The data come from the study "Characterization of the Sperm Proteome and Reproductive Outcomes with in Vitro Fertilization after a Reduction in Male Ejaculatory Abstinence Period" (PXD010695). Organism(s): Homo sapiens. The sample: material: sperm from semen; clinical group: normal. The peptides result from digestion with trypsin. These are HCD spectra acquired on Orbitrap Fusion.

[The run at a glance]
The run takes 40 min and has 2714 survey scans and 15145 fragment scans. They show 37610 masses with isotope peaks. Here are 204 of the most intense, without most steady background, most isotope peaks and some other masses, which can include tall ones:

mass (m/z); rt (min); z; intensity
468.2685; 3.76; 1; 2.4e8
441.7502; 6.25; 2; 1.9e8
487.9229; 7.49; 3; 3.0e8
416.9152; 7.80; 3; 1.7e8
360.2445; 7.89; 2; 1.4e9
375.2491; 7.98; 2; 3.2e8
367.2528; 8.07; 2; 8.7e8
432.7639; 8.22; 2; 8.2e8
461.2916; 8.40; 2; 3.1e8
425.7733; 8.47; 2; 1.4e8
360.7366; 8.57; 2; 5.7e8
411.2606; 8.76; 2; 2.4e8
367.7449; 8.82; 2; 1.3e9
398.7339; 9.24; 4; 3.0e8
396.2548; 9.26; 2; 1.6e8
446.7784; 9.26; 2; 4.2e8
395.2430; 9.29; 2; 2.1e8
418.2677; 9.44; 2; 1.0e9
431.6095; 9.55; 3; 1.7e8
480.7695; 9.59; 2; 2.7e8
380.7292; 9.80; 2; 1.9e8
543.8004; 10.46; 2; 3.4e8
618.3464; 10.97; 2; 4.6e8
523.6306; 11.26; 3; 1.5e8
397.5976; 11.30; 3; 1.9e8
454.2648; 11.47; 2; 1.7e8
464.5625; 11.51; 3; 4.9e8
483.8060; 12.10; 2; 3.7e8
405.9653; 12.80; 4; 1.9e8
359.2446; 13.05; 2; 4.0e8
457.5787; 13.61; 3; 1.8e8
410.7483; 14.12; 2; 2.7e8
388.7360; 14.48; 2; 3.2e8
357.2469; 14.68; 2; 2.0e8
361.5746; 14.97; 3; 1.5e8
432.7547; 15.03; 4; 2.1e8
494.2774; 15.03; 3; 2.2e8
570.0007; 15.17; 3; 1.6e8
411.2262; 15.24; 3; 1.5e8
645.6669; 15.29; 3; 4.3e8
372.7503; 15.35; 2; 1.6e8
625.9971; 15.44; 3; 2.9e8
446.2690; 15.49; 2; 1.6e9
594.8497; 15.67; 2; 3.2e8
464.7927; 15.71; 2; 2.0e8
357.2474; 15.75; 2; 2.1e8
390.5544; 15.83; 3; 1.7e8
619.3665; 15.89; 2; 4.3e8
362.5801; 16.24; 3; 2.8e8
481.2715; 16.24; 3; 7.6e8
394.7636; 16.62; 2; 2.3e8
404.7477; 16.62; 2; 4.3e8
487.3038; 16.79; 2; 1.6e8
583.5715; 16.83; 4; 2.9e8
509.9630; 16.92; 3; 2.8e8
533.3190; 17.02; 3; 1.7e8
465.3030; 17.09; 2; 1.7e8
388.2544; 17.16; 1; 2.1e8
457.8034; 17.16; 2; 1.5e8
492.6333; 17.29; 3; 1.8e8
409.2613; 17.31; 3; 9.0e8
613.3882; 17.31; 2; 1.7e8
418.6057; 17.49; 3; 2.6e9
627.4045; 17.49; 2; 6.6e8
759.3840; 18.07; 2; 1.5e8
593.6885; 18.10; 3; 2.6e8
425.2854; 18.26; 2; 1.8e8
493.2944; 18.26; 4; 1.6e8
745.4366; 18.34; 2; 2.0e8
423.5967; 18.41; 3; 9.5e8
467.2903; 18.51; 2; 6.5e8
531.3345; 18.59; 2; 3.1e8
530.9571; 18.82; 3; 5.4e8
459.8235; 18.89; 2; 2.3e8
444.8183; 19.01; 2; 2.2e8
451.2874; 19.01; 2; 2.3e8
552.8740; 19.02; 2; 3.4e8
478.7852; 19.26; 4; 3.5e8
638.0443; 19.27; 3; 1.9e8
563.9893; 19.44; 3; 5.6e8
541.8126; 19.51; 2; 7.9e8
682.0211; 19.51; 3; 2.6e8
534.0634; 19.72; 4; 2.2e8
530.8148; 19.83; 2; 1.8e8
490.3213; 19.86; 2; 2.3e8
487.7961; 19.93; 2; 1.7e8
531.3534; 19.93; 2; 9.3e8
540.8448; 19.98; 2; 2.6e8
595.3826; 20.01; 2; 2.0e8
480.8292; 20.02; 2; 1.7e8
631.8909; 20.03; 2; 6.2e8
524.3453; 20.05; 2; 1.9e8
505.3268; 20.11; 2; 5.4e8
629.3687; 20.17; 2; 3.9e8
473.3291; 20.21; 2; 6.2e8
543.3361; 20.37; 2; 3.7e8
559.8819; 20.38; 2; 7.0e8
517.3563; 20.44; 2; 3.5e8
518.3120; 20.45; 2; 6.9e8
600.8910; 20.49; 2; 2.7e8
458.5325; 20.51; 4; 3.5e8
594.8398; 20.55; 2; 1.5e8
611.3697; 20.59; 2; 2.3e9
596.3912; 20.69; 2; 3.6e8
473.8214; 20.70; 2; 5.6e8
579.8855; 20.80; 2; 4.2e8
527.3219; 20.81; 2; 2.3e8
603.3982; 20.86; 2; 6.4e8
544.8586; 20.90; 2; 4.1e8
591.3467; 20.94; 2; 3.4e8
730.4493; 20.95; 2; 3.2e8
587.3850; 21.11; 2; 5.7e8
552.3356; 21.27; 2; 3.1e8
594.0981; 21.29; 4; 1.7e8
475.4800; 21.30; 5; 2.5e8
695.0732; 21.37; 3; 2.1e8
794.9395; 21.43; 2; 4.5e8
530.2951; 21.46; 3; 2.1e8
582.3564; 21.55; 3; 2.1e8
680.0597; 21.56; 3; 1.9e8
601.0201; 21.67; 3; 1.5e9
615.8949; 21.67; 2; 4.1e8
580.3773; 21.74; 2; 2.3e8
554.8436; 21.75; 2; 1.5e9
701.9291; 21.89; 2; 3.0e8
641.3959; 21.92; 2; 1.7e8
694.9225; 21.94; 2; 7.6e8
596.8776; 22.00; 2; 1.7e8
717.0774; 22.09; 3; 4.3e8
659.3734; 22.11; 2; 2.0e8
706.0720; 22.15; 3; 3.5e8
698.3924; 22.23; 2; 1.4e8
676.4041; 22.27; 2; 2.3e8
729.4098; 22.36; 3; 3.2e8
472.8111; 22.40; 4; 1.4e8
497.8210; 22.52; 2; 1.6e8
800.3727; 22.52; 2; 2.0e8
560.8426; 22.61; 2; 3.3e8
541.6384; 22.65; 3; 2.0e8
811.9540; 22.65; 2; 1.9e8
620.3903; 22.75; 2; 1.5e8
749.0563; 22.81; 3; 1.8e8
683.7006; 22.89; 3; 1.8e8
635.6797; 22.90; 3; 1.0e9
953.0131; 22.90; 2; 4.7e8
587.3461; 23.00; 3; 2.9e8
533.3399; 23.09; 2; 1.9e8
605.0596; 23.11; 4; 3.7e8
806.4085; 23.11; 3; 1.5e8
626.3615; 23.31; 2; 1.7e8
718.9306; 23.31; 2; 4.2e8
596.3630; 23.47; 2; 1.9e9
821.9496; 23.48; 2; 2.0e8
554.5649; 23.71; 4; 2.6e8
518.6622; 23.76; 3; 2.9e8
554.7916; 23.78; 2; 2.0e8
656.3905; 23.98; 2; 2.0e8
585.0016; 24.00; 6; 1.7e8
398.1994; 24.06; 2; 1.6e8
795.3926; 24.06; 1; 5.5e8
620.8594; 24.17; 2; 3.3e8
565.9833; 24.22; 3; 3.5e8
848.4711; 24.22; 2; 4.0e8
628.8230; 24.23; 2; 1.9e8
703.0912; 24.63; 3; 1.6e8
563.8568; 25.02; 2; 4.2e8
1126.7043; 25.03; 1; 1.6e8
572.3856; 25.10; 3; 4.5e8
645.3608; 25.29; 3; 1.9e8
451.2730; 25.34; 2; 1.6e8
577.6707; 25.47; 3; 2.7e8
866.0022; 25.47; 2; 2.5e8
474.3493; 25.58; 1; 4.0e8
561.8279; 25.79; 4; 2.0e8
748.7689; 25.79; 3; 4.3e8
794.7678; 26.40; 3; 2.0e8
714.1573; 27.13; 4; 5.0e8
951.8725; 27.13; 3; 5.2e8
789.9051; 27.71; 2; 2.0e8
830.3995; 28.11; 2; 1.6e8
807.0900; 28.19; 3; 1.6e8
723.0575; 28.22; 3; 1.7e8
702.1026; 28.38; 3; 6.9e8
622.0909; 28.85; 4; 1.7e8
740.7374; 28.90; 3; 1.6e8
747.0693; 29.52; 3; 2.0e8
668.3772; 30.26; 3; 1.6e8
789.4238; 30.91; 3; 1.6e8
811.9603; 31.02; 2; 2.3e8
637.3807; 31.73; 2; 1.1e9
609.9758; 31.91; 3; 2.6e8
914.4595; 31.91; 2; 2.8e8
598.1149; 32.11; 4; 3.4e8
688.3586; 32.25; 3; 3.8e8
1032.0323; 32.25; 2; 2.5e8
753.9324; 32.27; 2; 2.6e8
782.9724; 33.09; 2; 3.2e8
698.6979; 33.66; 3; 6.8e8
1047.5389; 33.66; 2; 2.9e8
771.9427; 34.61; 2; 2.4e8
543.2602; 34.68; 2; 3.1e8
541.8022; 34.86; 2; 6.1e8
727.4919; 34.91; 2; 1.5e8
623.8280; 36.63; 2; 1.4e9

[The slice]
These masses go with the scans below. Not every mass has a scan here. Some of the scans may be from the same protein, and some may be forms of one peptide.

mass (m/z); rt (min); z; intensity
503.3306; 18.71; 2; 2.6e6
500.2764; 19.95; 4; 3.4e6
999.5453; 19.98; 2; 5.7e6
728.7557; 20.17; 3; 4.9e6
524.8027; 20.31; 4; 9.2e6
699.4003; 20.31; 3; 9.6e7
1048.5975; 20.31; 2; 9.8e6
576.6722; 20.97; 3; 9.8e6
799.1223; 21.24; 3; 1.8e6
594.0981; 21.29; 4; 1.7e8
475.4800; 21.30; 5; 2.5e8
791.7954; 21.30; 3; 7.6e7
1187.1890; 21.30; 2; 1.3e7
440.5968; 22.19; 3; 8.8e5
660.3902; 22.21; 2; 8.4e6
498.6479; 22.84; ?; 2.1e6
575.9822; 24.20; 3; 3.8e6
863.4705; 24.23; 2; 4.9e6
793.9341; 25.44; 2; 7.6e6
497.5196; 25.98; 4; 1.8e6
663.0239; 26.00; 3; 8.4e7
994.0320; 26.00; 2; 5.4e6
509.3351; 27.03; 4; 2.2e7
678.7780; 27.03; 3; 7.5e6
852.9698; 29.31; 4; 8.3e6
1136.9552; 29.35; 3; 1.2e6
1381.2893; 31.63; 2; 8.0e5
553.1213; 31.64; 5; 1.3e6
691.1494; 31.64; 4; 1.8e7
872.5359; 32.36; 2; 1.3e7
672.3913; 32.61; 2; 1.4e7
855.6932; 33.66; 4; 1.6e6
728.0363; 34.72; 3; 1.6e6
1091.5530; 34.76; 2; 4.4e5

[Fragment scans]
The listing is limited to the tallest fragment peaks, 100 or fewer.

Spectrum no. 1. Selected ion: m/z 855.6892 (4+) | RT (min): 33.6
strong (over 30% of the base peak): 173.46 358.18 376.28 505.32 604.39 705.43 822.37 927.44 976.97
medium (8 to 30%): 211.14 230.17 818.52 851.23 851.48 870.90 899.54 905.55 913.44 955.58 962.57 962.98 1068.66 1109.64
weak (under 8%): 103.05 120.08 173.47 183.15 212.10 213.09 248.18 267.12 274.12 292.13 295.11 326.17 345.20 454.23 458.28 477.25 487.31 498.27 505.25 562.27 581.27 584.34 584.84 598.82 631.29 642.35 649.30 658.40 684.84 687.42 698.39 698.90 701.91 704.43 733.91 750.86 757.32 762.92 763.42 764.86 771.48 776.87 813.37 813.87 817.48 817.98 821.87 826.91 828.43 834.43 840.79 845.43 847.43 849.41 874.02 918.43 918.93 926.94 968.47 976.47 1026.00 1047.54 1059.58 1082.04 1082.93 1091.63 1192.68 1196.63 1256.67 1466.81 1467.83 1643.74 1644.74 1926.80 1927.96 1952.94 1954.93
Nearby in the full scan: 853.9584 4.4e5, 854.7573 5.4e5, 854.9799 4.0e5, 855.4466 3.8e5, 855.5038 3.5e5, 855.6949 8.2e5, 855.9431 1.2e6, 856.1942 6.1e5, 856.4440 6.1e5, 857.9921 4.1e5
Match: [+229.1629]-DISILQC[+57.0215]HGDC[+57.0215]DPLVPLM[+15.9949]FGSLTVEK[+229.1629] via the M+1 peak
Confidence in the match: 99%
Labelled peaks: 376.28 = y(1), 505.32 = y(2), 604.39 = y(3), 705.43 = y(4), 818.52 = y(5), 905.55 = y(6), 962.57 = y(7), 1109.64 = y(8), 1256.67 = y(9), 1466.81 = y(11), 733.91 = y(11)(2+), 345.20 = b(1), 458.28 = b(2), 658.40 = b(4), 771.48 = b(5), 899.54 = b(6), 1059.58 = b(7), 1196.63 = b(8), 598.82 = b(8)(2+), 684.84 = b(10)(2+), 764.86 = b(11)(2+), 1643.74 = b(12), 822.37 = b(12)(2+), 870.90 = b(13)(2+), 927.44 = b(14)(2+), 1952.94 = b(15), 976.97 = b(15)(2+), 1082.04 = b(17)(2+), 487.31 = y(2)-H2O, 687.42 = y(4)-H2O, 1091.63 = y(8)-H2O, 1192.68 = y(9)-CH4SO, 701.91 = y(11)-CH4SO(2+), 813.37 = b(12)-H2O(2+), 813.87 = b(12)-NH3(2+), 918.43 = b(14)-H2O(2+), 918.93 = b(14)-NH3(2+), 968.47 = b(15)-NH3(2+), 183.15 = internal-PL-CO, 211.14 = internal-PL, 213.09 = internal-DP, 267.12 = internal-M[+15.9949]F-CO, 274.12 = internal-FGS-H2O, 292.13 = internal-FGS, 295.11 = internal-M[+15.9949]F, 326.17 = internal-DPL, 358.18 = internal-PLM[+15.9949], 505.25 = internal-PLM[+15.9949]F, 562.27 = internal-PLM[+15.9949]FG, 649.30 = internal-PLM[+15.9949]FGS, 120.08 = imm F, 230.17 = cleaved tag, 1644.74 = b(12) iso1

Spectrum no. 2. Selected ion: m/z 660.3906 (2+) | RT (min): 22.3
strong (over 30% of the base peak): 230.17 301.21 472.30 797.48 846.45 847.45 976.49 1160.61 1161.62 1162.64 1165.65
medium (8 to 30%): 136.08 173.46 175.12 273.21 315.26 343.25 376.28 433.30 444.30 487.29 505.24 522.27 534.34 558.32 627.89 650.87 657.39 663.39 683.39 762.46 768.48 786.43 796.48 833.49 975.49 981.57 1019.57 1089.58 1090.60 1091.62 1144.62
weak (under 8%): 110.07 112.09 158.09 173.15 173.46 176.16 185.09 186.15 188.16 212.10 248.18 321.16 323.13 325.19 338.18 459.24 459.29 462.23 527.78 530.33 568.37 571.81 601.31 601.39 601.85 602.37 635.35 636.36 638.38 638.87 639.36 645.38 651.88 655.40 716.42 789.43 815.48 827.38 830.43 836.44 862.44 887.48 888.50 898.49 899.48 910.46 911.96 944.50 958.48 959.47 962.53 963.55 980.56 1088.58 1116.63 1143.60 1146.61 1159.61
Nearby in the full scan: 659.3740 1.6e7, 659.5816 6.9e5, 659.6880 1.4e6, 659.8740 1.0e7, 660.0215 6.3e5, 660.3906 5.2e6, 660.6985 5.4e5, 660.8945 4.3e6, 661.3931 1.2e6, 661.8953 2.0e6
Match: [+229.1629]-AWAVETGK[+229.1629]
Confidence in the match: 99%
Labelled peaks: 376.28 = y(1), 433.30 = y(2), 534.34 = y(3), 663.39 = y(4), 762.46 = y(5), 833.49 = y(6), 1019.57 = y(7), 301.21 = b(1), 487.29 = b(2), 558.32 = b(3), 657.39 = b(4), 786.43 = b(5), 887.48 = b(6), 944.50 = b(7), 645.38 = y(4)-H2O, 815.48 = y(6)-H2O, 273.21 = a(1), 459.29 = a(2), 530.33 = a(3), 230.17 = cleaved tag
Apparently also in the isolation window: [+229.1629]-IEPNLPSYR, 2+, precursor 659.37. Ions: 175.12 = y(1), 338.18 = y(2), 472.30 = b(2), 522.27 = y(4), 635.35 = y(5), 683.39 = b(4), 796.48 = b(5), 846.45 = y(7), 975.49 = y(8), 980.56 = b(7)

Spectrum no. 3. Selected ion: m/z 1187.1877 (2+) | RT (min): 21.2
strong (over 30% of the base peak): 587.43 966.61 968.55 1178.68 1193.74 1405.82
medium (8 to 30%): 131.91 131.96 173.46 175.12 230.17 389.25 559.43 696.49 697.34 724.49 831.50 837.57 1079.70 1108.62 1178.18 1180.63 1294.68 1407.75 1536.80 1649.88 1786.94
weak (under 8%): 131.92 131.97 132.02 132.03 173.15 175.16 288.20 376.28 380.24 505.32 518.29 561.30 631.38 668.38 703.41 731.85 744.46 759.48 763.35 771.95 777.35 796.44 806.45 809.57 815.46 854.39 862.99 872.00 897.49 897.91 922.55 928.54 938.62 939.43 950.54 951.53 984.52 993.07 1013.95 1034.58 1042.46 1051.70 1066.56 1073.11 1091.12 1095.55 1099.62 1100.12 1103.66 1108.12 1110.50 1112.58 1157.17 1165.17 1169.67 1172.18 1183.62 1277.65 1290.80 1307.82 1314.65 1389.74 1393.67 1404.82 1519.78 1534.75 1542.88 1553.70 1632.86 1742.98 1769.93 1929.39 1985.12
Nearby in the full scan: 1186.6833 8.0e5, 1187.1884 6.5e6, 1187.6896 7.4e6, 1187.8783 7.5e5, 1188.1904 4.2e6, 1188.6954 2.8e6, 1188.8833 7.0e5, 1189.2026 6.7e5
Match: [+229.1629]-K[+229.1629]HLEINPDHSIIETLR
Confidence in the match: 99%
Labelled peaks: 175.12 = y(1), 288.20 = y(2), 389.25 = y(3), 518.29 = y(4), 631.38 = y(5), 744.46 = y(6), 831.50 = y(7), 968.55 = y(8), 1180.63 = y(10), 1294.68 = y(11), 1407.75 = y(12), 1536.80 = y(13), 1649.88 = y(14), 1786.94 = y(15), 587.43 = b(1), 724.49 = b(2), 837.57 = b(3), 966.61 = b(4), 1079.70 = b(5), 1193.74 = b(6), 1290.80 = b(7), 1405.82 = b(8), 703.41 = b(8)(2+), 1542.88 = b(9), 771.95 = b(9)(2+), 815.46 = b(10)(2+), 1742.98 = b(11), 872.00 = b(11)(2+), 928.54 = b(12)(2+), 1985.12 = b(13), 993.07 = b(13)(2+), 1100.12 = b(15)(2+), 950.54 = y(8)-H2O, 951.53 = y(8)-NH3, 1066.56 = y(9)-NH3, 1277.65 = y(11)-NH3, 1389.74 = y(12)-H2O, 1519.78 = y(13)-NH3, 1632.86 = y(14)-NH3, 1769.93 = y(15)-NH3, 806.45 = b(10)-H2O(2+), 862.99 = b(11)-H2O(2+), 1034.58 = b(14)-H2O(2+), 1091.12 = b(15)-H2O(2+), 559.43 = a(1), 696.49 = a(2), 809.57 = a(3), 938.62 = a(4), 1051.70 = a(5), 1178.18 = p-H2O(2+), 1178.68 = p-NH3(2+), 230.17 = cleaved tag
Apparently also in the isolation window: [+229.1629]-GK[+229.1629]DTC[+57.0215]EEDC[+57.0215]PGSTMGYMAQSTQYEK[+229.1629], 3+, precursor 1187.55. Ions: 376.28 = y(1), 505.32 = y(2), 668.38 = y(3), 759.48 = b(3), 796.44 = y(4), 897.49 = y(5), 984.52 = y(6), 1112.58 = y(7), 1183.62 = y(8), 1314.65 = y(9), 1393.67 = b(8), 1534.75 = y(11), 1553.70 = b(9)

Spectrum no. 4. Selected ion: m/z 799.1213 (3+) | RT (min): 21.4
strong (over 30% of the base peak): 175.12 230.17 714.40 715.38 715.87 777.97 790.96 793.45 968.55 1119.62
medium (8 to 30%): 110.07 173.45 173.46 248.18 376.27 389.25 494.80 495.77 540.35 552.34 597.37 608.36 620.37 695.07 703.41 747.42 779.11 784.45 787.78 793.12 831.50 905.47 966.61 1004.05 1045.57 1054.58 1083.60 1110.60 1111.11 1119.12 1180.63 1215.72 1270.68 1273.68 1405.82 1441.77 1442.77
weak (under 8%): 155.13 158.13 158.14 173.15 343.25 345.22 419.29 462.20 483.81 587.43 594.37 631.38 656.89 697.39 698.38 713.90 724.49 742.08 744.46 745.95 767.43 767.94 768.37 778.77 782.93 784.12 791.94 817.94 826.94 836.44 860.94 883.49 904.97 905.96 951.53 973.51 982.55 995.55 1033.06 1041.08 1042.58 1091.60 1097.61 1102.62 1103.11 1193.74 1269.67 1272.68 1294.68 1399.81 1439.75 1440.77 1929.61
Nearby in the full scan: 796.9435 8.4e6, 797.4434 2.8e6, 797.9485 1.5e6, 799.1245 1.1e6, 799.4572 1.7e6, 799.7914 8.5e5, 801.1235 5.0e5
Match: no peptide assigned

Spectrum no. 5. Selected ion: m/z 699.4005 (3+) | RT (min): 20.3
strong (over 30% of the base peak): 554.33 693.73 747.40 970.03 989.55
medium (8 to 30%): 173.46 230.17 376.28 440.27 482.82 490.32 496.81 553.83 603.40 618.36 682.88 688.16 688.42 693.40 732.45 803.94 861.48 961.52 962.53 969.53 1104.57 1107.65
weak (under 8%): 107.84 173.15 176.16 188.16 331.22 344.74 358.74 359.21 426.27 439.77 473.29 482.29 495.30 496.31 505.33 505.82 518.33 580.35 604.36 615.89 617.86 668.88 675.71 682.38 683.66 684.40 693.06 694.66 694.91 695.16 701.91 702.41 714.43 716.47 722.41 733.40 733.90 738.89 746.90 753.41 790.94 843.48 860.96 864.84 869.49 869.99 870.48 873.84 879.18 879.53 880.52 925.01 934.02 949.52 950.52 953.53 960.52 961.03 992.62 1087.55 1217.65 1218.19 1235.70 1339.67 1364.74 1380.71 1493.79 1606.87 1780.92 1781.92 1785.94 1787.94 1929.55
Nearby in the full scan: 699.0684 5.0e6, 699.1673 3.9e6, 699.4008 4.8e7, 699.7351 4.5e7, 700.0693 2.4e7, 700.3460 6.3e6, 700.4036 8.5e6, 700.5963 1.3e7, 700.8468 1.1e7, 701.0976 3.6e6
Match: [+229.1629]-EK[+229.1629]YIDQEELNK[+229.1629]
Confidence in the match: 99%
Labelled peaks: 376.28 = y(1), 490.32 = y(2), 603.40 = y(3), 732.45 = y(4), 861.48 = y(5), 989.55 = y(6), 1104.57 = y(7), 1217.65 = y(8), 1380.71 = y(9), 869.49 = y(10)(2+), 359.21 = b(1), 716.47 = b(2), 358.74 = b(2)(2+), 879.53 = b(3), 440.27 = b(3)(2+), 992.62 = b(4), 496.81 = b(4)(2+), 1107.65 = b(5), 554.33 = b(5)(2+), 1235.70 = b(6), 618.36 = b(6)(2+), 1364.74 = b(7), 682.88 = b(7)(2+), 1493.79 = b(8), 747.40 = b(8)(2+), 1606.87 = b(9), 803.94 = b(9)(2+), 860.96 = b(10)(2+), 473.29 = y(2)-NH3, 714.43 = y(4)-H2O, 843.48 = y(5)-H2O, 1087.55 = y(7)-NH3, 738.89 = b(8)-NH3(2+), 331.22 = a(1), 693.40 = p-H2O(3+), 693.73 = p-NH3(3+), 230.17 = cleaved tag, 869.99 = y(10)(2+) iso1

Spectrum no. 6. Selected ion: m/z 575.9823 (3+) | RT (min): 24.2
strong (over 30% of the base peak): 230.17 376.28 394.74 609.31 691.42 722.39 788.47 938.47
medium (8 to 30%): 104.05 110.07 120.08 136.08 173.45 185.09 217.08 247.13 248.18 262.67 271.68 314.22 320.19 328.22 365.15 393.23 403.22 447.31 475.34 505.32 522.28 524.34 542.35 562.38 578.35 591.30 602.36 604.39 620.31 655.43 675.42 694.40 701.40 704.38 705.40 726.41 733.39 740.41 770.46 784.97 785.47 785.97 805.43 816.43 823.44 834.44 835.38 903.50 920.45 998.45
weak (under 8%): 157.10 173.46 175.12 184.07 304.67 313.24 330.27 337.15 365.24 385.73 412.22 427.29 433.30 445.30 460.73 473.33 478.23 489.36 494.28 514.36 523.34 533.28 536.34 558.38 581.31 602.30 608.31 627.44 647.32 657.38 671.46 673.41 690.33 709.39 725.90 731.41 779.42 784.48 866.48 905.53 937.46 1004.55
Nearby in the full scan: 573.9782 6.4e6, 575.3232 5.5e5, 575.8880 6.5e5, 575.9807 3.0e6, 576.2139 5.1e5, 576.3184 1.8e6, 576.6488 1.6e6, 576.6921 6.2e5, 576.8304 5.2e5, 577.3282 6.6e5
Match: [+229.1629]-YESLTDPSK[+229.1629]LD
Confidence in the match: 99%
Labelled peaks: 247.13 = y(2), 604.39 = y(3), 691.42 = y(4), 788.47 = y(5), 394.74 = y(5)(2+), 903.50 = y(6), 1004.55 = y(7), 393.23 = b(1), 522.28 = b(2), 609.31 = b(3), 722.39 = b(4), 823.44 = b(5), 938.47 = b(6), 740.41 = b(9)(2+), 673.41 = y(4)-H2O, 770.46 = y(5)-H2O, 385.73 = y(5)-H2O(2+), 591.30 = b(3)-H2O, 704.38 = b(4)-H2O, 805.43 = b(5)-H2O, 920.45 = b(6)-H2O, 731.41 = b(9)-H2O(2+), 365.24 = a(1), 494.28 = a(2), 581.31 = a(3), 694.40 = a(4), 157.10 = internal-PS-CO, 185.09 = internal-PS, 217.08 = internal-ES, 427.29 = internal-SK[+229.1629]-H2O, 445.30 = internal-SK[+229.1629], 524.34 = internal-PSK[+229.1629]-H2O, 542.35 = internal-PSK[+229.1629], 558.38 = internal-SK[+229.1629]L, 655.43 = internal-PSK[+229.1629]L, 657.38 = internal-DPSK[+229.1629], 136.08 = imm Y, 230.17 = cleaved tag

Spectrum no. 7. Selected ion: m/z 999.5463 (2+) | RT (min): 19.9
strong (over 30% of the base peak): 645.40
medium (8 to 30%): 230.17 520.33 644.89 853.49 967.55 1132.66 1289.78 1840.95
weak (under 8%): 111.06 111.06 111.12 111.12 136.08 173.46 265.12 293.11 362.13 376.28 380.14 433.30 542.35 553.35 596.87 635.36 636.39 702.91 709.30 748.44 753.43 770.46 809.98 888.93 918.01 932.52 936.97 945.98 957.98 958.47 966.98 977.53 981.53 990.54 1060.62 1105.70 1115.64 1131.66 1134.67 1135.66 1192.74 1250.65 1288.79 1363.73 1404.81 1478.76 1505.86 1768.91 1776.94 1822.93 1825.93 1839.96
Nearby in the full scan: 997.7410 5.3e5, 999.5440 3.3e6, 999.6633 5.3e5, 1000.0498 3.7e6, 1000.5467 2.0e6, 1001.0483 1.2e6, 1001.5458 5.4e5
Match: YESLTDPSK[+229.1629]LDSGK[+229.1629]
Confidence in the match: 99%
Labelled peaks: 376.28 = y(1), 433.30 = y(2), 520.33 = y(3), 635.36 = y(4), 748.44 = y(5), 1105.70 = y(6), 1192.74 = y(7), 596.87 = y(7)(2+), 1289.78 = y(8), 645.40 = y(8)(2+), 1404.81 = y(9), 702.91 = y(9)(2+), 1505.86 = y(10), 753.43 = y(10)(2+), 809.98 = y(11)(2+), 853.49 = y(12)(2+), 918.01 = y(13)(2+), 293.11 = b(2), 380.14 = b(3), 709.30 = b(6), 1250.65 = b(9), 1363.73 = b(10), 1478.76 = b(11), 636.39 = y(8)-H2O(2+), 362.13 = b(3)-H2O, 265.12 = a(2), 990.54 = p-H2O(2+), 542.35 = internal-PSK[+229.1629], 770.46 = internal-PSK[+229.1629]LD, 136.08 = imm Y, 230.17 = cleaved tag

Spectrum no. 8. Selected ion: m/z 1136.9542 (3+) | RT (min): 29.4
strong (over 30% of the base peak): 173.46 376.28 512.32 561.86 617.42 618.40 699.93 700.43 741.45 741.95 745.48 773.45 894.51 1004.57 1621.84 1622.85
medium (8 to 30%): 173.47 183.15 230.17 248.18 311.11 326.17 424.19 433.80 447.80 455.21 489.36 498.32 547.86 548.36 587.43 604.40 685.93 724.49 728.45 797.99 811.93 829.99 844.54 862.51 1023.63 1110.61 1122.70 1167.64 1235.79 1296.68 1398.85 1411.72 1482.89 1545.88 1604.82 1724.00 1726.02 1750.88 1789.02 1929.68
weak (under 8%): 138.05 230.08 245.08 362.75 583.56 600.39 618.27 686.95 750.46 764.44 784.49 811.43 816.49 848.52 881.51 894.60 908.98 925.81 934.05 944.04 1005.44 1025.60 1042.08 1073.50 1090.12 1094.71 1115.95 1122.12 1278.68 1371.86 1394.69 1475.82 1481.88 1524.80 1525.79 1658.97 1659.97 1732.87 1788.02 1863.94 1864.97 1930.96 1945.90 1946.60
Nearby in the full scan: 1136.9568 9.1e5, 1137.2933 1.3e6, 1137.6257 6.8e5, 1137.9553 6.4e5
Match: [+229.1629]-K[+229.1629]HGLEVIYM[+15.9949]IEPIDEYC[+57.0215]VQQLK[+229.1629]
Confidence in the match: 99%
Labelled peaks: 376.28 = y(1), 489.36 = y(2), 617.42 = y(3), 745.48 = y(4), 844.54 = y(5), 1004.57 = y(6), 1167.64 = y(7), 1296.68 = y(8), 1411.72 = y(9), 1524.80 = y(10), 1621.84 = y(11), 1750.88 = y(12), 587.43 = b(1), 724.49 = b(2), 362.75 = b(2)(2+), 894.60 = b(4), 447.80 = b(4)(2+), 1023.63 = b(5), 512.32 = b(5)(2+), 1122.70 = b(6), 561.86 = b(6)(2+), 1235.79 = b(7), 618.40 = b(7)(2+), 1398.85 = b(8), 699.93 = b(8)(2+), 1545.88 = b(9), 773.45 = b(9)(2+), 1658.97 = b(10), 829.99 = b(10)(2+), 1788.02 = b(11), 894.51 = b(11)(2+), 600.39 = y(3)-NH3, 728.45 = y(4)-NH3, 1278.68 = y(8)-H2O, 1604.82 = y(11)-NH3, 1732.87 = y(12)-H2O, 1481.88 = b(9)-CH4SO, 764.44 = b(9)-H2O(2+), 1724.00 = b(11)-CH4SO, 1094.71 = a(6), 245.08 = internal-DE, 311.11 = internal-YM[+15.9949], 326.17 = internal-PID, 424.19 = internal-IYM[+15.9949], 455.21 = internal-EPID, 618.27 = internal-PIDEY, 230.17 = cleaved tag, 700.43 = b(8)(2+) iso1, 1482.89 = b(9)-CH4SO iso1, 1622.85 = y(11) iso1, 1659.97 = b(10) iso1, 1789.02 = b(11) iso1

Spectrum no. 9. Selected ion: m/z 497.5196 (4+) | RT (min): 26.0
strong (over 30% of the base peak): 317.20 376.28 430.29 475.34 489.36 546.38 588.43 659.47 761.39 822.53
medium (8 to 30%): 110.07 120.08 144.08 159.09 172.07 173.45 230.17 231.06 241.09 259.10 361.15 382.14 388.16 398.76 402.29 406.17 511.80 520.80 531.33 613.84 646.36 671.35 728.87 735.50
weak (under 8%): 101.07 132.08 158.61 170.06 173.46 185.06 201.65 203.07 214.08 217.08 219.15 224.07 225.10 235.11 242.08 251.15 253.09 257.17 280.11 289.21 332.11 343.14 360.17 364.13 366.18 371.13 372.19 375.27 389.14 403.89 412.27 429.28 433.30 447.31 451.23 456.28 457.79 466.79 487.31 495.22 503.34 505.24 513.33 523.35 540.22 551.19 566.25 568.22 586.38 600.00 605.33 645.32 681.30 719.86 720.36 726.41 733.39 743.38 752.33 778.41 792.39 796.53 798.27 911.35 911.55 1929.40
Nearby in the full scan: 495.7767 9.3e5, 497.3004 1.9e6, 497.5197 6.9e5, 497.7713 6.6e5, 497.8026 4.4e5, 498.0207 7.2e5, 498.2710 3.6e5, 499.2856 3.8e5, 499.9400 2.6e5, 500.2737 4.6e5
Match: [+229.1629]-SLTN[+0.9840]DWEDHLAVK[+229.1629]
Confidence in the match: 99%
Labelled peaks: 376.28 = y(1), 475.34 = y(2), 546.38 = y(3), 659.47 = y(4), 796.53 = y(5), 398.76 = y(5)(2+), 911.55 = y(6), 456.28 = y(6)(2+), 520.80 = y(7)(2+), 613.84 = y(8)(2+), 671.35 = y(9)(2+), 728.87 = y(10)(2+), 317.20 = b(1), 430.29 = b(2), 531.33 = b(3), 646.36 = b(4), 761.39 = b(5), 511.80 = y(7)-H2O(2+), 605.33 = y(8)-NH3(2+), 719.86 = y(10)-H2O(2+), 720.36 = y(10)-NH3(2+), 412.27 = b(2)-H2O, 513.33 = b(3)-H2O, 743.38 = b(5)-H2O, 289.21 = a(1), 402.29 = a(2), 503.34 = a(3), 733.39 = a(5), 203.07 = internal-N[+0.9840]D-CO, 217.08 = internal-TN[+0.9840], 225.10 = internal-DH-CO, 231.06 = internal-N[+0.9840]D, 251.15 = internal-HL, 253.09 = internal-DH, 332.11 = internal-TN[+0.9840]D, 364.13 = internal-EDH-H2O, 366.18 = internal-DHL, 382.14 = internal-EDH, 495.22 = internal-EDHL, 568.22 = internal-WEDH, 110.07 = imm H, 159.09 = imm W, 230.17 = cleaved tag

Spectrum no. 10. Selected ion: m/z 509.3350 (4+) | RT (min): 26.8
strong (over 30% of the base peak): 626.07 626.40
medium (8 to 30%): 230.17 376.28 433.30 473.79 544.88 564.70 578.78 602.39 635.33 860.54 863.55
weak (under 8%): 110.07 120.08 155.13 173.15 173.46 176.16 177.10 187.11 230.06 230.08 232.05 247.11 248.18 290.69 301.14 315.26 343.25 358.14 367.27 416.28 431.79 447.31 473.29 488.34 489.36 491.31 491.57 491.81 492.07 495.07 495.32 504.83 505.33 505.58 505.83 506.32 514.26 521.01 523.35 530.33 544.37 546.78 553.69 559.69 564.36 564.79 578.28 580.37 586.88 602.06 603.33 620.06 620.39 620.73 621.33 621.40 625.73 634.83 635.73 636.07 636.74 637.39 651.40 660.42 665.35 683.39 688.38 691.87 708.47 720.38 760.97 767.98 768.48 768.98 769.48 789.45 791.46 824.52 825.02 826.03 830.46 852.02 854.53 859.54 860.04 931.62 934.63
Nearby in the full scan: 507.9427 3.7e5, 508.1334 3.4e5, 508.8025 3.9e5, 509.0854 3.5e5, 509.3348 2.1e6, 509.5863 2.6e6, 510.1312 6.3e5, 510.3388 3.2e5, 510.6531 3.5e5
Match: [+229.1629]-IMK[+229.1629]DILEK[+229.1629]K[+229.1629]
Confidence in the match: 99%
Labelled peaks: 376.28 = y(1), 367.27 = y(2)(2+), 431.79 = y(3)(2+), 488.34 = y(4)(2+), 544.88 = y(5)(2+), 602.39 = y(6)(2+), 521.01 = y(7)(3+), 564.70 = y(8)(3+), 343.25 = b(1), 416.28 = b(3)(2+), 473.79 = b(4)(2+), 530.33 = b(5)(2+), 586.88 = b(6)(2+), 651.40 = b(7)(2+), 553.69 = b(8)(3+), 315.26 = a(1), 504.83 = p-H2O(4+), 230.17 = cleaved tag

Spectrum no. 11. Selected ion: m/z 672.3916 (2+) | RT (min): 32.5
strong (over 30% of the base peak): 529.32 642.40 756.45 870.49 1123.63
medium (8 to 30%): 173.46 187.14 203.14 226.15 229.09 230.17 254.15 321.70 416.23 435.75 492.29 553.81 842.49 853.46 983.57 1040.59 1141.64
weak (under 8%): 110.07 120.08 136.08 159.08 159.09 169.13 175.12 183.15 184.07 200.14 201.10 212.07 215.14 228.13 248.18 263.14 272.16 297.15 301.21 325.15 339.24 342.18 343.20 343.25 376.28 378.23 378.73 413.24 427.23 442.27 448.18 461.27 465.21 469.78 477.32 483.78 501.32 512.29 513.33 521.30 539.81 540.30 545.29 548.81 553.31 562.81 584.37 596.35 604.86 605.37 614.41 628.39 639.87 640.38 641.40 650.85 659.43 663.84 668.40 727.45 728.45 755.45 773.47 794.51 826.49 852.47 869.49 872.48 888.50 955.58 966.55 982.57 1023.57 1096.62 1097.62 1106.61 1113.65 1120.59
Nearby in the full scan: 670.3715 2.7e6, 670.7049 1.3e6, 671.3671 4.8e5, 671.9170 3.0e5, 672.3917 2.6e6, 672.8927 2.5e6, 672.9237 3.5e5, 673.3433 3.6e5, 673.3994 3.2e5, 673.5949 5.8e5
Match: [+229.1629]-ADLINNLGTIA
Confidence in the match: 99%
Labelled peaks: 203.14 = y(2), 301.21 = b(1), 416.23 = b(2), 529.32 = b(3), 642.40 = b(4), 756.45 = b(5), 870.49 = b(6), 983.57 = b(7), 1040.59 = b(8), 1141.64 = b(9), 343.20 = y(4)-H2O, 852.47 = b(6)-H2O, 853.46 = b(6)-NH3, 966.55 = b(7)-NH3, 1023.57 = b(8)-NH3, 1123.63 = b(9)-H2O, 501.32 = a(3), 614.41 = a(4), 728.45 = a(5), 842.49 = a(6), 955.58 = a(7), 1113.65 = a(9), 159.08 = internal-GT, 187.14 = internal-TI-CO, 200.14 = internal-IN-CO, 201.10 = internal-NN-CO, 215.14 = internal-TI, 228.13 = internal-IN, 229.09 = internal-NN, 254.15 = internal-LGT-H2O, 272.16 = internal-LGT, 342.18 = internal-INN, 230.17 = cleaved tag

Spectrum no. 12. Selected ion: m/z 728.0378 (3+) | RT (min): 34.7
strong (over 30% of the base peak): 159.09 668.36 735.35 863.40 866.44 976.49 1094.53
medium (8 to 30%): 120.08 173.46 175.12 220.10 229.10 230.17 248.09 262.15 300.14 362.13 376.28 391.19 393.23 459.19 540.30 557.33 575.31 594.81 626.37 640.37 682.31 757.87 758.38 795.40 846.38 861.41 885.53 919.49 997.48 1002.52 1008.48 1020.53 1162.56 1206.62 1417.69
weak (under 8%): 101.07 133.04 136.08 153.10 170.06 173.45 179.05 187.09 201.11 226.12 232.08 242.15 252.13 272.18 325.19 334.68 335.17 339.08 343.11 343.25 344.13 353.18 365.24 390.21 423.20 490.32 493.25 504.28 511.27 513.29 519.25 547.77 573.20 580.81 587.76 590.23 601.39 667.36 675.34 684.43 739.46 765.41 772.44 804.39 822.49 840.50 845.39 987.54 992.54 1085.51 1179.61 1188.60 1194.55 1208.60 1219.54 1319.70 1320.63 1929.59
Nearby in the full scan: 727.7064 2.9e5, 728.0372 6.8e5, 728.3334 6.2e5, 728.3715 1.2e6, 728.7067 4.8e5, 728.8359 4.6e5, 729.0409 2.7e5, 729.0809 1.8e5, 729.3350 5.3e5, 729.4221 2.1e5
Match: [+229.1629]-YFQPPGTWIQC[+57.0215]ALESR
Confidence in the match: 99%
Labelled peaks: 175.12 = y(1), 262.15 = y(2), 391.19 = y(3), 504.28 = y(4), 575.31 = y(5), 735.35 = y(6), 863.40 = y(7), 976.49 = y(8), 1162.56 = y(9), 1320.63 = y(11), 1417.69 = y(12), 757.87 = y(13)(2+), 393.23 = b(1), 540.30 = b(2), 668.36 = b(3), 765.41 = b(4), 919.49 = b(6), 1020.53 = b(7), 1206.62 = b(8), 1319.70 = b(9), 845.39 = y(7)-H2O, 846.38 = y(7)-NH3, 423.20 = y(7)-H2O(2+), 1002.52 = b(7)-H2O, 1188.60 = b(8)-H2O, 365.24 = a(1), 640.37 = a(3), 992.54 = a(7), 226.12 = internal-QP, 232.08 = internal-C[+57.0215]A, 242.15 = internal-IQ, 252.13 = internal-PPG, 353.18 = internal-PPGT, 101.07 = imm Q, 120.08 = imm F, 133.04 = imm C(cam), 136.08 = imm Y, 159.09 = imm W, 230.17 = cleaved tag, 758.38 = y(13)(2+) iso1

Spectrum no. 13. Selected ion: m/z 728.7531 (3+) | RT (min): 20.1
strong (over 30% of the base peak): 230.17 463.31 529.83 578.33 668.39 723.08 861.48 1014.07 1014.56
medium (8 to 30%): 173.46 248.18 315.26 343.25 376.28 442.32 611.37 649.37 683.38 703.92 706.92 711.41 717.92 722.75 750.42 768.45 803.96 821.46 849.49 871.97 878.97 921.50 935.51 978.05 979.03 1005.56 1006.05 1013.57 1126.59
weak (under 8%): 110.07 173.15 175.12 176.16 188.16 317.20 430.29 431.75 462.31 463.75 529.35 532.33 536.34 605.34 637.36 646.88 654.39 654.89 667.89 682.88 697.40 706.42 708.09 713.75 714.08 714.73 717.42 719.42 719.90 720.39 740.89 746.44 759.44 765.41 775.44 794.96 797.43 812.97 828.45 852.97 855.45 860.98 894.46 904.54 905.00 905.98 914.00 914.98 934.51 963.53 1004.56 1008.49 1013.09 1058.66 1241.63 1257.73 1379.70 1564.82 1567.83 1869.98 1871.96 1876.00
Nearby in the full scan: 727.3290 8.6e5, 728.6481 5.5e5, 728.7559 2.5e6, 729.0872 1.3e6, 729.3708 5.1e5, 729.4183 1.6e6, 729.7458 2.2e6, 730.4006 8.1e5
Match: [+229.1629]-IVSGK[+229.1629]DYNVTAN[+0.9840]SK[+229.1629]
Confidence in the match: 99%
Labelled peaks: 376.28 = y(1), 463.31 = y(2), 578.33 = y(3), 649.37 = y(4), 750.42 = y(5), 849.49 = y(6), 963.53 = y(7), 1126.59 = y(8), 1241.63 = y(9), 828.45 = y(11)(2+), 871.97 = y(12)(2+), 921.50 = y(13)(2+), 343.25 = b(1), 442.32 = b(2), 529.35 = b(3), 1058.66 = b(6), 529.83 = b(6)(2+), 611.37 = b(7)(2+), 668.39 = b(8)(2+), 717.92 = b(9)(2+), 768.45 = b(10)(2+), 803.96 = b(11)(2+), 861.48 = b(12)(2+), 905.00 = b(13)(2+), 759.44 = b(10)-H2O(2+), 794.96 = b(11)-H2O(2+), 852.97 = b(12)-NH3(2+), 315.26 = a(1), 722.75 = p-H2O(3+), 723.08 = p-NH3(3+), 230.17 = cleaved tag

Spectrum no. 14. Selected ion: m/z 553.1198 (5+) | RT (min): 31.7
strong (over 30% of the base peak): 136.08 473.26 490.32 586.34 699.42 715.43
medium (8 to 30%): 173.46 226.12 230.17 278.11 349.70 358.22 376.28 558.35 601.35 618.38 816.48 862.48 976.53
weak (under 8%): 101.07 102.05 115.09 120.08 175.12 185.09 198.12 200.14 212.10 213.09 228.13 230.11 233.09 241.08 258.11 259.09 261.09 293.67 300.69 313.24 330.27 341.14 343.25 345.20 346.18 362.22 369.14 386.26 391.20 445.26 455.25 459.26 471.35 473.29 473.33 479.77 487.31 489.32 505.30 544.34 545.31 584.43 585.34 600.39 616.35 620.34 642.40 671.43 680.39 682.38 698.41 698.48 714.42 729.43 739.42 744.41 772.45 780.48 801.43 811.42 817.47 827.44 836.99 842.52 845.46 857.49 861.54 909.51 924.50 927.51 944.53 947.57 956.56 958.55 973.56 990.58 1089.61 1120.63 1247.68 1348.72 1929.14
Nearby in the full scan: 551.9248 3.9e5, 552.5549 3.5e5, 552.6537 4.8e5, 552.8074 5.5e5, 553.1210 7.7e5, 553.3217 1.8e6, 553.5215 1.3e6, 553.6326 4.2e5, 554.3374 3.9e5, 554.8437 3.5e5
Match: [+229.1629]-DQLIYNLLK[+229.1629]EEQTPQNK[+229.1629]
Confidence in the match: 99%
Labelled peaks: 376.28 = y(1), 490.32 = y(2), 618.38 = y(3), 715.43 = y(4), 358.22 = y(4)(2+), 816.48 = y(5), 944.53 = y(6), 836.99 = y(10)(2+), 345.20 = b(1), 473.26 = b(2), 586.34 = b(3), 699.42 = b(4), 862.48 = b(5), 976.53 = b(6), 1089.61 = b(7), 780.48 = b(9)(2+), 973.56 = b(12)(2+), 473.29 = y(2)-NH3, 601.35 = y(3)-NH3, 698.41 = y(4)-NH3, 349.70 = y(4)-NH3(2+), 927.51 = y(6)-NH3, 845.46 = b(5)-NH3, 445.26 = a(2), 558.35 = a(3), 671.43 = a(4), 198.12 = internal-PQ-CO, 200.14 = internal-NL-CO, 212.10 = internal-QT-H2O, 226.12 = internal-PQ, 228.13 = internal-NL, 230.11 = internal-QT, 241.08 = internal-EE-H2O, 258.11 = internal-EQ, 259.09 = internal-EE, 278.11 = internal-YN, 391.20 = internal-IYN, 471.35 = internal-LK[+229.1629], 487.31 = internal-K[+229.1629]E, 584.43 = internal-LLK[+229.1629], 600.39 = internal-LK[+229.1629]E, 616.35 = internal-K[+229.1629]EE, 698.48 = internal-NLLK[+229.1629], 729.43 = internal-LK[+229.1629]EE, 744.41 = internal-K[+229.1629]EEQ, 101.07 = imm Q, 102.05 = imm E, 136.08 = imm Y, 230.17 = cleaved tag

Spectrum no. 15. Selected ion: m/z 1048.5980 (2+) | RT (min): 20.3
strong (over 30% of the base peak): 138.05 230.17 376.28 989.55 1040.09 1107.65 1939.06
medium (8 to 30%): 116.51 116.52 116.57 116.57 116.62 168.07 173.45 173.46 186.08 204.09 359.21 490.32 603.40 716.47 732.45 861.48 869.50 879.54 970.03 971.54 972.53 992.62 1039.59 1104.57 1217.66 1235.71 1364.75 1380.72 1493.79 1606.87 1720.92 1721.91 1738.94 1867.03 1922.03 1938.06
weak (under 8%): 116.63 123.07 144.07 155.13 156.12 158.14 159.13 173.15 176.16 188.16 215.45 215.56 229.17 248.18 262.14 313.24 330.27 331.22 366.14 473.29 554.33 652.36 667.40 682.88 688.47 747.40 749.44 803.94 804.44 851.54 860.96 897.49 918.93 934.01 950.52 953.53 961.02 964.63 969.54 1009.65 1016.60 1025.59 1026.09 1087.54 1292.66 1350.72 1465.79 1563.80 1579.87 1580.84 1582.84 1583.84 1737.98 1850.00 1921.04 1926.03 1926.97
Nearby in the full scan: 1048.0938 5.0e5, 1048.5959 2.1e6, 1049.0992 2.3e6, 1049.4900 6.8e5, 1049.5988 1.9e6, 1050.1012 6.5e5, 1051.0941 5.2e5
The same neutral mass as scan 5, at another charge and at about the same time. The peaks in common include that scan's y(3), y(4), y(5), y(6), y(7), y(8), y(9) and y(10)(2+).
Match: [+229.1629]-EK[+229.1629]YIDQEELNK[+229.1629]
Confidence in the match: 99%
Labelled peaks: 376.28 = y(1), 490.32 = y(2), 603.40 = y(3), 732.45 = y(4), 861.48 = y(5), 989.55 = y(6), 1104.57 = y(7), 1217.66 = y(8), 1380.72 = y(9), 1737.98 = y(10), 869.50 = y(10)(2+), 359.21 = b(1), 716.47 = b(2), 879.54 = b(3), 992.62 = b(4), 1107.65 = b(5), 554.33 = b(5)(2+), 1235.71 = b(6), 1364.75 = b(7), 682.88 = b(7)(2+), 1493.79 = b(8), 747.40 = b(8)(2+), 1606.87 = b(9), 803.94 = b(9)(2+), 1720.92 = b(10), 860.96 = b(10)(2+), 473.29 = y(2)-NH3, 971.54 = y(6)-H2O, 972.53 = y(6)-NH3, 1087.54 = y(7)-NH3, 331.22 = a(1), 688.47 = a(2), 851.54 = a(3), 964.63 = a(4), 1465.79 = a(8), 1039.59 = p-H2O(2+), 1040.09 = p-NH3(2+), 749.44 = internal-K[+229.1629]YID, 230.17 = cleaved tag, 804.44 = b(9)(2+) iso1, 1721.91 = b(10) iso1

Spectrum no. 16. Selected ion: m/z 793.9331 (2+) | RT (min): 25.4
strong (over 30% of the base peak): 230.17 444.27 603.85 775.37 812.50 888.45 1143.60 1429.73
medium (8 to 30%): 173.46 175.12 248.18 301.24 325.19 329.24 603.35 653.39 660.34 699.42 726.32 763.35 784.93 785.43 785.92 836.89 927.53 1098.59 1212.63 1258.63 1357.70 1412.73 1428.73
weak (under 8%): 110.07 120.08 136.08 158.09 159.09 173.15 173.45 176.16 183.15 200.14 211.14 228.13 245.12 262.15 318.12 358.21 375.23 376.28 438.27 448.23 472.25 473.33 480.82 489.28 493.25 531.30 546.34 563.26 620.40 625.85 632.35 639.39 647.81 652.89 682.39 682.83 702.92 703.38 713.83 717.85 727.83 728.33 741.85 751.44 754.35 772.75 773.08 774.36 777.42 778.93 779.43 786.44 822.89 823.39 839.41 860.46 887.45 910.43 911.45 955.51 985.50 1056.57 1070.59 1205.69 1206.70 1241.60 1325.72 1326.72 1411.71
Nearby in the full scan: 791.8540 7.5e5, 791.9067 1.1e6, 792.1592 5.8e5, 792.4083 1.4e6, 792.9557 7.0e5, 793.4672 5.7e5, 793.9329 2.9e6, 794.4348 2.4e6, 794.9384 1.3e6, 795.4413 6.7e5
Match: [+229.1629]-VDSEDLPLNISR
Confidence in the match: 99%
Labelled peaks: 175.12 = y(1), 262.15 = y(2), 375.23 = y(3), 489.28 = y(4), 699.42 = y(6), 812.50 = y(7), 927.53 = y(8), 1056.57 = y(9), 1143.60 = y(10), 1258.63 = y(11), 329.24 = b(1), 444.27 = b(2), 531.30 = b(3), 660.34 = b(4), 775.37 = b(5), 888.45 = b(6), 985.50 = b(7), 1098.59 = b(8), 1212.63 = b(9), 1325.72 = b(10), 158.09 = y(1)-NH3, 245.12 = y(2)-NH3, 358.21 = y(3)-NH3, 472.25 = y(4)-NH3, 682.39 = y(6)-NH3, 1241.60 = y(11)-NH3, 301.24 = a(1), 632.35 = a(4), 860.46 = a(6), 1070.59 = a(8), 784.93 = p-H2O(2+), 183.15 = internal-LP-CO, 200.14 = internal-LN-CO, 211.14 = internal-LP, 228.13 = internal-LN, 325.19 = internal-PLN, 438.27 = internal-LPLN, 230.17 = cleaved tag, 785.43 = p-H2O(2+) iso1, 1326.72 = b(10) iso1

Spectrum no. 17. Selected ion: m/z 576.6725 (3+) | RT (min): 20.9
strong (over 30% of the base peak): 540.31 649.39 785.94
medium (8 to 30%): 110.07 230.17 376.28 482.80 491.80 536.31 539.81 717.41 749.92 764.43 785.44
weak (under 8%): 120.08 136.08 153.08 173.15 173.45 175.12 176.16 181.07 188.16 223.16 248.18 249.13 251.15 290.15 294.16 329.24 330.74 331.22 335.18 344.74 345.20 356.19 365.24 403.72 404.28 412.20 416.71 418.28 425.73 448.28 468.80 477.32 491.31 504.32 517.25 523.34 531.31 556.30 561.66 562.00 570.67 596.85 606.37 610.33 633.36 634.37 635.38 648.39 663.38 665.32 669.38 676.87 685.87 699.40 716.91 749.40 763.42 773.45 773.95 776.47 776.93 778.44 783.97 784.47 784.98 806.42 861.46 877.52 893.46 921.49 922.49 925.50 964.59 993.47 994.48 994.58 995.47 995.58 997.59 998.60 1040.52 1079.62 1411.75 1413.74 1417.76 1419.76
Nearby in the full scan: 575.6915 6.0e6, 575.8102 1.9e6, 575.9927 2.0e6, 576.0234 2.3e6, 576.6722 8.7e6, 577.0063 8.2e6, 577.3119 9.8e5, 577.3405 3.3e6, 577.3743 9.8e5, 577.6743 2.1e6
Match: [+229.1629]-TK[+229.1629]FEN[+0.9840]LC[+57.0215]K[+229.1629]
Confidence in the match: 99%
Labelled peaks: 376.28 = y(1), 536.31 = y(2), 649.39 = y(3), 893.46 = y(5), 1040.52 = y(6), 331.22 = b(1), 344.74 = b(2)(2+), 418.28 = b(3)(2+), 964.59 = b(4), 482.80 = b(4)(2+), 1079.62 = b(5), 540.31 = b(5)(2+), 596.85 = b(6)(2+), 676.87 = b(7)(2+), 531.31 = b(5)-H2O(2+), 570.67 = p-H2O(3+), 634.37 = internal-K[+229.1629]FE, 120.08 = imm F, 230.17 = cleaved tag

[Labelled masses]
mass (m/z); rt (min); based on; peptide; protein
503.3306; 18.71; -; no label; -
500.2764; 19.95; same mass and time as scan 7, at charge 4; YESLTDPSK[+229.1629]LDSGK[+229.1629]; HSP90AA1 (or a close relative)
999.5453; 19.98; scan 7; YESLTDPSK[+229.1629]LDSGK[+229.1629]; HSP90AA1 (or a close relative)
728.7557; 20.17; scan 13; [+229.1629]-IVSGK[+229.1629]DYNVTAN[+0.9840]SK[+229.1629]; LDHA
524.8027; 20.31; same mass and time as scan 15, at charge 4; [+229.1629]-EK[+229.1629]YIDQEELNK[+229.1629]; HSP90AA1 (or a close relative)
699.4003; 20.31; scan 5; [+229.1629]-EK[+229.1629]YIDQEELNK[+229.1629]; HSP90AA1 (or a close relative)
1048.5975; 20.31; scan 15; [+229.1629]-EK[+229.1629]YIDQEELNK[+229.1629]; HSP90AA1 (or a close relative)
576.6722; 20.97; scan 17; [+229.1629]-TK[+229.1629]FEN[+0.9840]LC[+57.0215]K[+229.1629]; HSP90AA1 (or a close relative)
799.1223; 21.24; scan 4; no label; -
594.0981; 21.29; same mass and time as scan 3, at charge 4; [+229.1629]-K[+229.1629]HLEINPDHSIIETLR; HSP90AA1
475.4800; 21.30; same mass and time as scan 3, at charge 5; [+229.1629]-K[+229.1629]HLEINPDHSIIETLR; HSP90AA1
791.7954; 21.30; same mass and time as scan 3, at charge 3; [+229.1629]-K[+229.1629]HLEINPDHSIIETLR; HSP90AA1
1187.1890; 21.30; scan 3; [+229.1629]-K[+229.1629]HLEINPDHSIIETLR; HSP90AA1
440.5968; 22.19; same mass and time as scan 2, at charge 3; [+229.1629]-AWAVETGK[+229.1629]; IRF6
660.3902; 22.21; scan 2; [+229.1629]-AWAVETGK[+229.1629]; IRF6
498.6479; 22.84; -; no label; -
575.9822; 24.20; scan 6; [+229.1629]-YESLTDPSK[+229.1629]LD; HSP90AA1 (or a close relative)
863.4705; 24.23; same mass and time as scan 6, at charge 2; [+229.1629]-YESLTDPSK[+229.1629]LD; HSP90AA1 (or a close relative)
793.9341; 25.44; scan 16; [+229.1629]-VDSEDLPLNISR; HSP90AA1 (or a close relative)
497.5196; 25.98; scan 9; [+229.1629]-SLTN[+0.9840]DWEDHLAVK[+229.1629]; HSP90AA1 (or a close relative)
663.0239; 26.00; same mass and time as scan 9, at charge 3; [+229.1629]-SLTN[+0.9840]DWEDHLAVK[+229.1629]; HSP90AA1 (or a close relative)
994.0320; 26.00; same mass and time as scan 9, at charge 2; [+229.1629]-SLTN[+0.9840]DWEDHLAVK[+229.1629]; HSP90AA1 (or a close relative)
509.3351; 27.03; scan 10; [+229.1629]-IMK[+229.1629]DILEK[+229.1629]K[+229.1629]; HSP90AA1
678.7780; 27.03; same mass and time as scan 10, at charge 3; [+229.1629]-IMK[+229.1629]DILEK[+229.1629]K[+229.1629]; HSP90AA1
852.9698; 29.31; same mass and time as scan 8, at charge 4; [+229.1629]-K[+229.1629]HGLEVIYM[+15.9949]IEPIDEYC[+57.0215]VQQLK[+229.1629]; HSP90AA1
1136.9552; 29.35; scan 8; [+229.1629]-K[+229.1629]HGLEVIYM[+15.9949]IEPIDEYC[+57.0215]VQQLK[+229.1629]; HSP90AA1
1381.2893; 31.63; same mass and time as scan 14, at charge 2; [+229.1629]-DQLIYNLLK[+229.1629]EEQTPQNK[+229.1629]; LDHA
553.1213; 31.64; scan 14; [+229.1629]-DQLIYNLLK[+229.1629]EEQTPQNK[+229.1629]; LDHA
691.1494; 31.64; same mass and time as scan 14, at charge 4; [+229.1629]-DQLIYNLLK[+229.1629]EEQTPQNK[+229.1629]; LDHA
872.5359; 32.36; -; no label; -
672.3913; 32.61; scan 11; [+229.1629]-ADLINNLGTIA; HSP90AA1 (or a close relative)
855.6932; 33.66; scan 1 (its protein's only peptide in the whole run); [+229.1629]-DISILQC[+57.0215]HGDC[+57.0215]DPLVPLM[+15.9949]FGSLTVEK[+229.1629] via the M+1 peak; LYPLA1 (rests on one peptide)
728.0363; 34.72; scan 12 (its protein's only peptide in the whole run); [+229.1629]-YFQPPGTWIQC[+57.0215]ALESR; NMD3 (rests on one peptide)
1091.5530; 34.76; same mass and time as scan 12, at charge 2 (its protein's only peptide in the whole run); [+229.1629]-YFQPPGTWIQC[+57.0215]ALESR; NMD3 (rests on one peptide)

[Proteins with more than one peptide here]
- Scans 3, 5, 6, 7, 8, 9, 10, 11, 15, 16 and 17: 10 peptides of Heat shock protein HSP 90-alpha (HSP90AA1, P07900). These scans cover residues 61-74, 101-111, 282-292, 315-327, 389-400, 513-534, 566-582 and 632-647 of its 732 residues. 7 of the peptides could also come from a close relative.
- Scans 13 and 14: 2 peptides of L-lactate dehydrogenase A chain (LDHA, P00338). These scans cover residues 6-22 and 77-90 of its 332 residues.